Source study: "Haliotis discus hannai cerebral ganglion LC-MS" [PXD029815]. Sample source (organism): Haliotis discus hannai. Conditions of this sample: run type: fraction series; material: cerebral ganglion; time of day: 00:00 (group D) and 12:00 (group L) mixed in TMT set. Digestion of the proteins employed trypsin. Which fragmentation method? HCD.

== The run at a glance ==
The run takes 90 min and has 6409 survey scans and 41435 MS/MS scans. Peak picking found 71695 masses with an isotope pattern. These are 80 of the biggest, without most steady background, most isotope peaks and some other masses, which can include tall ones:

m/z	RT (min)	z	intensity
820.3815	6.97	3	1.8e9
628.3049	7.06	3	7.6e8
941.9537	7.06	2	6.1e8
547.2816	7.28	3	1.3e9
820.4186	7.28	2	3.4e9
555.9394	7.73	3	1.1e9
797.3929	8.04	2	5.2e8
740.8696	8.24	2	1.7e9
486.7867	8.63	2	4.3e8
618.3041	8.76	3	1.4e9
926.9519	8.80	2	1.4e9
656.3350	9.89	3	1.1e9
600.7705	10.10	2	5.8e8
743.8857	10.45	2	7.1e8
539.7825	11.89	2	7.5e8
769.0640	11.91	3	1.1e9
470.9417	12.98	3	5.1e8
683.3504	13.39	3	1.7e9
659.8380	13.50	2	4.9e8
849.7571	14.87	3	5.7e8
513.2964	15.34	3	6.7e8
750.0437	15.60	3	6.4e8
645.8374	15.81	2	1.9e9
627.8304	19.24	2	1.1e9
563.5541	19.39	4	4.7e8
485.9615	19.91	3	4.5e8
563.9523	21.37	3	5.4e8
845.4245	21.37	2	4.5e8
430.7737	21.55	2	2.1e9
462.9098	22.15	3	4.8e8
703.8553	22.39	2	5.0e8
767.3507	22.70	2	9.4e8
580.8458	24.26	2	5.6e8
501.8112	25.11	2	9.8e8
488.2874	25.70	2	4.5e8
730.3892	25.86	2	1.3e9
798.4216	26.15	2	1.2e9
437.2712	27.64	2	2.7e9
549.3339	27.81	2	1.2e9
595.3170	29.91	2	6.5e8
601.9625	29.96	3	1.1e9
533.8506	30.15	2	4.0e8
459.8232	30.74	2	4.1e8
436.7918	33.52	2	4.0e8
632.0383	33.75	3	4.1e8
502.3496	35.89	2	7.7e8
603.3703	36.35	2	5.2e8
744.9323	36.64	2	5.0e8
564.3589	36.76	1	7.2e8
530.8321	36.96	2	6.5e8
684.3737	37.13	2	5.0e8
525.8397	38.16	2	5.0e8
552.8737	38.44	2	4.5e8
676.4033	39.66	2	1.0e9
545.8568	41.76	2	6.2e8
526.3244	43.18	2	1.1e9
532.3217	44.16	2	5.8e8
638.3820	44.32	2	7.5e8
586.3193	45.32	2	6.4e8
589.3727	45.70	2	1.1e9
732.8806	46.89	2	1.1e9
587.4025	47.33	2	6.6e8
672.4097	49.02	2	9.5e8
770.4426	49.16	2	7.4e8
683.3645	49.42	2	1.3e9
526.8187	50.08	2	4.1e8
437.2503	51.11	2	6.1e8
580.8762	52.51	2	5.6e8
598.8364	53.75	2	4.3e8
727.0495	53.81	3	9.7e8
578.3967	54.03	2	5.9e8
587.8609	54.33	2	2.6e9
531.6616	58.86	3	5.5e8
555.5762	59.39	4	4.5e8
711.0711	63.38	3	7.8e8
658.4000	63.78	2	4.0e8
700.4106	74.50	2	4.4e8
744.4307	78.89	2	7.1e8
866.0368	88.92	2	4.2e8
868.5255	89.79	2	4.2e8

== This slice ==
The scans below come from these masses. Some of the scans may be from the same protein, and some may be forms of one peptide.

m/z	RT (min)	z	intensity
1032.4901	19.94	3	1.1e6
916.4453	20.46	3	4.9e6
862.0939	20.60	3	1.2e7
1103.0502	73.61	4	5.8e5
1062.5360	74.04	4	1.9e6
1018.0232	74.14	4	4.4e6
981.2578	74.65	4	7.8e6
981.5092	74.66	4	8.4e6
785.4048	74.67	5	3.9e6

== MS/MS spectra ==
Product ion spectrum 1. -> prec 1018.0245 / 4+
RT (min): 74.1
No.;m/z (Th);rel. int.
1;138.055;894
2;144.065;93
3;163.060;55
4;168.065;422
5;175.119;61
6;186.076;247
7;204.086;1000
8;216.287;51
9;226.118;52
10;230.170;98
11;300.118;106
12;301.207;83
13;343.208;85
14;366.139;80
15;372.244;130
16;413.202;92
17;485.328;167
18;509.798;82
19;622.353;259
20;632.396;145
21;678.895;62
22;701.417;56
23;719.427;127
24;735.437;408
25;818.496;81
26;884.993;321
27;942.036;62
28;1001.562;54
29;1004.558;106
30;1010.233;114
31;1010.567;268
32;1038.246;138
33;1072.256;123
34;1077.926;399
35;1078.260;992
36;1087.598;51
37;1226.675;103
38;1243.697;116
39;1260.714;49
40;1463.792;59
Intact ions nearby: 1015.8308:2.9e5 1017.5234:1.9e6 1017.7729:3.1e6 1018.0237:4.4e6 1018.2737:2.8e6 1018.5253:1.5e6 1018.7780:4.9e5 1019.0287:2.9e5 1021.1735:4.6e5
Identified fragments:
ion	m/z
HexNAc fragment	138.055
HexNAc fragment	144.065
HexNAc-2H2O	168.065
y1	175.119
HexNAc-H2O	186.076
HexNAc	204.086
int. PQ	226.118
tag ion	230.170
int. PSD	300.118
b1	301.207
y3	343.208
HexHexNAc	366.139
b2	372.244
int. LPSD	413.202
b3	485.328
y9(2+)	509.798
y11(2+)	622.353
b4	632.396
y12(2+)	678.895
b5-18	701.417
b5	719.427
y13(2+)	735.437
b6	818.496
y16(2+)	884.993
y9-17	1001.562
Y0(3+)	1010.233
Y0(3+) M+1	1010.567
Y1(3+)	1077.926
Y1(3+) M+1	1078.260
y11-17	1226.675
y11	1243.697
b11	1260.714
Proposed sequence: [TMT6plex]-AALFSVN[Glycan:HexNAc2Hex3Fuc1]GSALPSDLLPQPTIAHRPAR as its M+2 isotope
Match confidence: 90%

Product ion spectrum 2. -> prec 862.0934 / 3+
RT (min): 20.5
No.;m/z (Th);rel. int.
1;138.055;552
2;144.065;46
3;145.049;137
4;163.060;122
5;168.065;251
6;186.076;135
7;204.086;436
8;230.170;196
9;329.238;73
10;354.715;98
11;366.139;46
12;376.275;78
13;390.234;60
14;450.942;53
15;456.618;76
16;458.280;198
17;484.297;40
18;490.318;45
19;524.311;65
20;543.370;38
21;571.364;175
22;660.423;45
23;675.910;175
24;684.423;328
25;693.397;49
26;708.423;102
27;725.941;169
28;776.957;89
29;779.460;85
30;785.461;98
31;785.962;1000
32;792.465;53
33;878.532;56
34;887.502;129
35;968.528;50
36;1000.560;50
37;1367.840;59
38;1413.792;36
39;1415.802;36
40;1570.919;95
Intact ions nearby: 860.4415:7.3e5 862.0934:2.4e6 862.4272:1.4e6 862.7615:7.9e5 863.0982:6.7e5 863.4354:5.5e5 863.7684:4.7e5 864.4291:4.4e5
Identified fragments:
ion	m/z
HexNAc fragment	138.055
HexNAc fragment	144.065
HexNAc-2H2O	168.065
HexNAc-H2O	186.076
HexNAc	204.086
tag ion	230.170
b1	329.238
b4(2+)	354.715
HexHexNAc	366.139
y1	376.275
b5(2+)	390.234
Y0(3+)	456.618
b2	458.280
y2	490.318
Y1(3+)	524.311
a3	543.370
b3	571.364
y4	660.423
Y0(2+)	684.423
b4	708.423
b5	779.460
Y1(2+)	785.962
b6	878.532
Y2(2+)	887.502
Y3(2+)	968.528
Y0	1367.840
Y1	1570.919
Proposed sequence: [TMT6plex]-VEIHAVN[Glycan:HexNAc2Hex5]K[TMT6plex]
Match confidence: 90%

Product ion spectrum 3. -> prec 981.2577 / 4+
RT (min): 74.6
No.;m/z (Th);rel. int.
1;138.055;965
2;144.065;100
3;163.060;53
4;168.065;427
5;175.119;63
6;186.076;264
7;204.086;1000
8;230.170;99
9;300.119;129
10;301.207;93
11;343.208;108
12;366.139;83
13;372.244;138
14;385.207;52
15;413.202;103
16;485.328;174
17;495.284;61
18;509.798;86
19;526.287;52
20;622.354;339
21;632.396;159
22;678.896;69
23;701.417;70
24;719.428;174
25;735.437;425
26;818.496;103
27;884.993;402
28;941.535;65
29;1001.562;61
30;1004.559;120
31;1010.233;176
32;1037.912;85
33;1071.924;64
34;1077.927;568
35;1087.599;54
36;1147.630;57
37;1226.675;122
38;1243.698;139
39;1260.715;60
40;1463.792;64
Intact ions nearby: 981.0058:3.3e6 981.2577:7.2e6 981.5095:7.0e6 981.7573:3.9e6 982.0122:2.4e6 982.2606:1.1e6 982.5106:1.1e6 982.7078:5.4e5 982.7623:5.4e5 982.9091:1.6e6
Identified fragments:
ion	m/z
HexNAc fragment	138.055
HexNAc fragment	144.065
HexNAc-2H2O	168.065
y1	175.119
HexNAc-H2O	186.076
HexNAc	204.086
tag ion	230.170
int. PSD	300.119
b1	301.207
y3	343.208
HexHexNAc	366.139
b2	372.244
int. LPSD	413.202
b3	485.328
y9(2+)	509.798
int. PSDLL	526.287
y11(2+)	622.354
b4	632.396
y12(2+)	678.896
b5-18	701.417
b5	719.428
y13(2+)	735.437
b6	818.496
y16(2+)	884.993
y17(2+)	941.535
y9-17	1001.562
Y0(3+)	1010.233
Y1(3+)	1077.927
b10	1147.630
y11-17	1226.675
y11	1243.698
b11	1260.715
Proposed sequence: [TMT6plex]-AALFSVN[Glycan:HexNAc2Hex3]GSALPSDLLPQPTIAHRPAR as its M+1 isotope
Match confidence: 90%

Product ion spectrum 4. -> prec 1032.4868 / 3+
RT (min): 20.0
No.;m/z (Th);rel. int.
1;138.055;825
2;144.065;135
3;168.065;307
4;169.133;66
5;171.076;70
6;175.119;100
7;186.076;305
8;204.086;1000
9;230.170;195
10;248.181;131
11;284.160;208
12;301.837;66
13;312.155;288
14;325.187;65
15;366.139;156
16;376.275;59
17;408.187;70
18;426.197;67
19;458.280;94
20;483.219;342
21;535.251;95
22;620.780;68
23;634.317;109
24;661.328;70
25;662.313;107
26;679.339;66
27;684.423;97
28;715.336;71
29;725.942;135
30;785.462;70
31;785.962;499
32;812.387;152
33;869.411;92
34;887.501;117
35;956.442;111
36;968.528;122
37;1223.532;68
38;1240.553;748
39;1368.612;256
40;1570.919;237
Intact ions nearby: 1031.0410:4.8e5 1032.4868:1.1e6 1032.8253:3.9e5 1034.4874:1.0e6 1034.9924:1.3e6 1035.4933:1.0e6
Identified fragments:
ion	m/z
HexNAc fragment	138.055
HexNAc fragment	144.065
HexNAc-2H2O	168.065
HexNAc-H2O	186.076
HexNAc	204.086
tag ion	230.170
HexHexNAc	366.139
y1	376.275
b2	458.280
Y0(2+)	684.423
Y1(2+)	785.962
Y2(2+)	887.501
Y3(2+)	968.528
Y1	1570.919
Proposed sequence: [TMT6plex]-VEIHAVN[Glycan:HexNAc3Hex6Fuc1]K[TMT6plex]
Match confidence: 90%

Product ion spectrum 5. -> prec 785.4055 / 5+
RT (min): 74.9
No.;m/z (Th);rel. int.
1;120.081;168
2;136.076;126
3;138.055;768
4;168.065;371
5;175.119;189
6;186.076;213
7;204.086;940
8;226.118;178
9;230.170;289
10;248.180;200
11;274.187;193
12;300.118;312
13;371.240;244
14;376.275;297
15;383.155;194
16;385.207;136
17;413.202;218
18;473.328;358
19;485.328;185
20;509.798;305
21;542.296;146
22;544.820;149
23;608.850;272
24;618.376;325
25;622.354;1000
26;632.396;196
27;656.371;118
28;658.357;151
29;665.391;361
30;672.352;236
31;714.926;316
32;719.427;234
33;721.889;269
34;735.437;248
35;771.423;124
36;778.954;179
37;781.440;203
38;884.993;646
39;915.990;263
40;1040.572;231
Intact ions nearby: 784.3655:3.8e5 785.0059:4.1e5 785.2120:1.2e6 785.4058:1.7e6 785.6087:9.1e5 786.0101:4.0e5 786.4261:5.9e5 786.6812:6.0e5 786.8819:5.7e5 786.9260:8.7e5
Identified fragments: none
Proposed sequence: unassigned

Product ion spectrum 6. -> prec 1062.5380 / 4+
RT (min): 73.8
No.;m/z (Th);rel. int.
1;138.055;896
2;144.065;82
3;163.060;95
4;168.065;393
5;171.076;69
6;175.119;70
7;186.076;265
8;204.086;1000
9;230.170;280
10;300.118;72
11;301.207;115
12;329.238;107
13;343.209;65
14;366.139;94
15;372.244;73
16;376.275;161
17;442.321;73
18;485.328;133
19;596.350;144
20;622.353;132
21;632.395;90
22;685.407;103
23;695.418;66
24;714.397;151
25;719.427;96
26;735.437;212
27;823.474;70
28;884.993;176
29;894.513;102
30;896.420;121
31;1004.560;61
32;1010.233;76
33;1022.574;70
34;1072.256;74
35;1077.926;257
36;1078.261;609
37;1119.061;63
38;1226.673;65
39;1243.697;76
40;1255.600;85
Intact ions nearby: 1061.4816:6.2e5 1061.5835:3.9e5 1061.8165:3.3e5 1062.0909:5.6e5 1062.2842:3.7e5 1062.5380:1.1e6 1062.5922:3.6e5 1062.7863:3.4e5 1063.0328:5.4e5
Identified fragments:
ion	m/z
HexNAc fragment	138.055
HexNAc fragment	144.065
HexNAc-2H2O	168.065
y1	175.119
HexNAc-H2O	186.076
HexNAc	204.086
tag ion	230.170
int. PSD	300.118
b1	301.207
y3	343.209
HexHexNAc	366.139
b2	372.244
b3	485.328
y11(2+)	622.353
b4	632.395
b5	719.427
y13(2+)	735.437
y16(2+)	884.993
Y0(3+)	1010.233
Y1(3+)	1077.926
Y1(3+) M+1	1078.261
y11-17	1226.673
y11	1243.697
Proposed sequence: [TMT6plex]-AALFSVN[Glycan:HexNAc2Hex5]GSALPSDLLPQPTIAHRPAR as its M+2 isotope
Match confidence: 90%

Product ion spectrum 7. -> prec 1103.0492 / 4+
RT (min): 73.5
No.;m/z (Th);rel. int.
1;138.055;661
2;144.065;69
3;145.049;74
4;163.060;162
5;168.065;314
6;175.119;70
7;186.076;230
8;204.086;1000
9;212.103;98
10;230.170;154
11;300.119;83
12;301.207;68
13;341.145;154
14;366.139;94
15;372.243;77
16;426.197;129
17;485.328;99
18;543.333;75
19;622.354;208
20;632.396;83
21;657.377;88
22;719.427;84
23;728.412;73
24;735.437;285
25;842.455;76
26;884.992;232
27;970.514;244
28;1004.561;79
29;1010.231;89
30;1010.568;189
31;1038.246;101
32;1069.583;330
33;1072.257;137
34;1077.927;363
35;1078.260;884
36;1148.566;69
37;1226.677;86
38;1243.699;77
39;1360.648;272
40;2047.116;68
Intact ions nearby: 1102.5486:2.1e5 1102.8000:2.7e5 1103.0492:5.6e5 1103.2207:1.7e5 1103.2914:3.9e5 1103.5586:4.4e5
Identified fragments:
ion	m/z
HexNAc fragment	138.055
HexNAc fragment	144.065
HexNAc-2H2O	168.065
y1	175.119
HexNAc-H2O	186.076
HexNAc	204.086
tag ion	230.170
int. PSD	300.119
b1	301.207
HexHexNAc	366.139
b2	372.243
b3	485.328
y11(2+)	622.354
b4	632.396
b5	719.427
y13(2+)	735.437
y16(2+)	884.992
Y0(3+)	1010.231
Y0(3+) M+1	1010.568
Y1(3+)	1077.927
Y1(3+) M+1	1078.260
y11-17	1226.677
y11	1243.699
Proposed sequence: [TMT6plex]-AALFSVN[Glycan:HexNAc2Hex6]GSALPSDLLPQPTIAHRPAR as its M+2 isotope
Match confidence: 90%

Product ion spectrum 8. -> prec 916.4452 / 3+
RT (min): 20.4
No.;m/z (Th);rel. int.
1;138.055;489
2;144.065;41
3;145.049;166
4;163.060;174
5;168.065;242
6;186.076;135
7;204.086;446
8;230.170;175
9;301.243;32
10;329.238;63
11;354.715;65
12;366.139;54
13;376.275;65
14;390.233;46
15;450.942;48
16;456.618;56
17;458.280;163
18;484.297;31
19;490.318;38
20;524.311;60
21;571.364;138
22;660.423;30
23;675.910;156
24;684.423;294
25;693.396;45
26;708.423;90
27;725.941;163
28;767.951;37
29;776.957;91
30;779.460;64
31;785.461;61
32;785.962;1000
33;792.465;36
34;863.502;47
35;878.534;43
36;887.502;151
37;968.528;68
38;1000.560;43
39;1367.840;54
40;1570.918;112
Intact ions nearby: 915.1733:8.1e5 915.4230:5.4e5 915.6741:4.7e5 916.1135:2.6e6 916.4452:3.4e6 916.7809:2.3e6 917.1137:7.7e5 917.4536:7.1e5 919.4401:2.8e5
Identified fragments:
ion	m/z
HexNAc fragment	138.055
HexNAc fragment	144.065
HexNAc-2H2O	168.065
HexNAc-H2O	186.076
HexNAc	204.086
tag ion	230.170
a1	301.243
b1	329.238
b4(2+)	354.715
HexHexNAc	366.139
y1	376.275
b5(2+)	390.233
Y0(3+)	456.618
b2	458.280
y2	490.318
Y1(3+)	524.311
b3	571.364
y4	660.423
Y0(2+)	684.423
b4	708.423
b5	779.460
Y1(2+)	785.962
b6	878.534
Y2(2+)	887.502
Y3(2+)	968.528
Y0	1367.840
Y1	1570.918
Proposed sequence: [TMT6plex]-VEIHAVN[Glycan:HexNAc2Hex6]K[TMT6plex] as its M+1 isotope
Match confidence: 90%

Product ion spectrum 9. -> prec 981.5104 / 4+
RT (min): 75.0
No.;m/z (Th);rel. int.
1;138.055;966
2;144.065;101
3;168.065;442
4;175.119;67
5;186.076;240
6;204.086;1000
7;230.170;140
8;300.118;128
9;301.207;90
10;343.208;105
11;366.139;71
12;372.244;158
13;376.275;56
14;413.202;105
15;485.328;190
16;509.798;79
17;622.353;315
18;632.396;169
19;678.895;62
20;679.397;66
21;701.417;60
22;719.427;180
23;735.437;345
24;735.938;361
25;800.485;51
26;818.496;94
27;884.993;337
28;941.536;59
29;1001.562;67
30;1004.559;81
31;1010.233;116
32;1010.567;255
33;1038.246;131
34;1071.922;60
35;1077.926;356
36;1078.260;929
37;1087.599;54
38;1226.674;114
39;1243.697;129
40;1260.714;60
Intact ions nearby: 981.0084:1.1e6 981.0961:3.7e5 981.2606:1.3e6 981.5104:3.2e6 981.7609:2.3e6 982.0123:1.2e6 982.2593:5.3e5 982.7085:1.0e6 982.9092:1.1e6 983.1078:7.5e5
Identified fragments:
ion	m/z
HexNAc fragment	138.055
HexNAc fragment	144.065
HexNAc-2H2O	168.065
y1	175.119
HexNAc-H2O	186.076
HexNAc	204.086
tag ion	230.170
int. PSD	300.118
b1	301.207
y3	343.208
HexHexNAc	366.139
b2	372.244
int. LPSD	413.202
b3	485.328
y9(2+)	509.798
y11(2+)	622.353
b4	632.396
y12(2+)	678.895
y12(2+) M+1	679.397
b5-18	701.417
b5	719.427
y13(2+)	735.437
y13(2+) M+1	735.938
b6-18	800.485
b6	818.496
y16(2+)	884.993
y17(2+)	941.536
y9-17	1001.562
Y0(3+)	1010.233
Y0(3+) M+1	1010.567
Y1(3+)	1077.926
Y1(3+) M+1	1078.260
y11-17	1226.674
y11	1243.697
b11	1260.714
Proposed sequence: [TMT6plex]-AALFSVN[Glycan:HexNAc2Hex3]GSALPSDLLPQPTIAHRPAR as its M+2 isotope
Match confidence: 90%

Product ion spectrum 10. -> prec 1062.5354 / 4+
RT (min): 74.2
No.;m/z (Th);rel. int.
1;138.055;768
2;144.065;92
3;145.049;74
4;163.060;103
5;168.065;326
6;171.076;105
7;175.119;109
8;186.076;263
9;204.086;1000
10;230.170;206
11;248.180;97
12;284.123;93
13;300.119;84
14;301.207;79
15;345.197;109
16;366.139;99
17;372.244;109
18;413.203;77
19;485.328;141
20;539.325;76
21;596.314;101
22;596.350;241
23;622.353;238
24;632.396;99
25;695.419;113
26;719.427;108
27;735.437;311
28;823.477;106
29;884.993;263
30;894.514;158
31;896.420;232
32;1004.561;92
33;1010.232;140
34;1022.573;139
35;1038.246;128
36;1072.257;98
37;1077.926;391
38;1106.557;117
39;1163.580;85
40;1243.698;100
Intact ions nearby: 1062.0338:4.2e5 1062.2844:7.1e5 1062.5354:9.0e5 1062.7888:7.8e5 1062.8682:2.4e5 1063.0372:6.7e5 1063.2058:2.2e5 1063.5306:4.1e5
Identified fragments:
ion	m/z
HexNAc fragment	138.055
HexNAc fragment	144.065
HexNAc-2H2O	168.065
y1	175.119
HexNAc-H2O	186.076
HexNAc	204.086
tag ion	230.170
int. PSD	300.119
b1	301.207
HexHexNAc	366.139
b2	372.244
int. LPSD	413.203
b3	485.328
y11(2+)	622.353
b4	632.396
b5	719.427
y13(2+)	735.437
y16(2+)	884.993
Y0(3+)	1010.232
Y1(3+)	1077.926
y11	1243.698
Proposed sequence: [TMT6plex]-AALFSVN[Glycan:HexNAc2Hex5]GSALPSDLLPQPTIAHRPAR as its M+2 isotope
Match confidence: 90%

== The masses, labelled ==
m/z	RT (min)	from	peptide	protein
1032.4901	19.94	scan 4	[TMT6plex]-VEIHAVN[Glycan:HexNAc3Hex6Fuc1]K[TMT6plex]	Hemocyanin type 2 (A0A7R6MNQ8)
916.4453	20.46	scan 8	[TMT6plex]-VEIHAVN[Glycan:HexNAc2Hex6]K[TMT6plex] as its M+1 isotope	Hemocyanin type 2 (A0A7R6MNQ8)
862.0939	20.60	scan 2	[TMT6plex]-VEIHAVN[Glycan:HexNAc2Hex5]K[TMT6plex]	Hemocyanin type 2 (A0A7R6MNQ8)
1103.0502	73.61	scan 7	[TMT6plex]-AALFSVN[Glycan:HexNAc2Hex6]GSALPSDLLPQPTIAHRPAR as its M+2 isotope	Hemocyanin type 2 (A0A7R6MNQ8)
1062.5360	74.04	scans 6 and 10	[TMT6plex]-AALFSVN[Glycan:HexNAc2Hex5]GSALPSDLLPQPTIAHRPAR as its M+2 isotope	Hemocyanin type 2 (A0A7R6MNQ8)
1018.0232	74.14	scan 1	[TMT6plex]-AALFSVN[Glycan:HexNAc2Hex3Fuc1]GSALPSDLLPQPTIAHRPAR as its M+2 isotope	Hemocyanin type 2 (A0A7R6MNQ8)
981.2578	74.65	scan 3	[TMT6plex]-AALFSVN[Glycan:HexNAc2Hex3]GSALPSDLLPQPTIAHRPAR as its M+1 isotope	Hemocyanin type 2 (A0A7R6MNQ8)
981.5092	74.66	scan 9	[TMT6plex]-AALFSVN[Glycan:HexNAc2Hex3]GSALPSDLLPQPTIAHRPAR as its M+2 isotope	Hemocyanin type 2 (A0A7R6MNQ8)
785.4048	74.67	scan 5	no label	-

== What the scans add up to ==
- Scans 1, 2, 3, 4, 6, 7, 8, 9 and 10: 2 peptides of Hemocyanin type 2 (A0A7R6MNQ8, Haliotis discus). These scans cover residues 360-386 and 2441-2448 of its 3426 residues.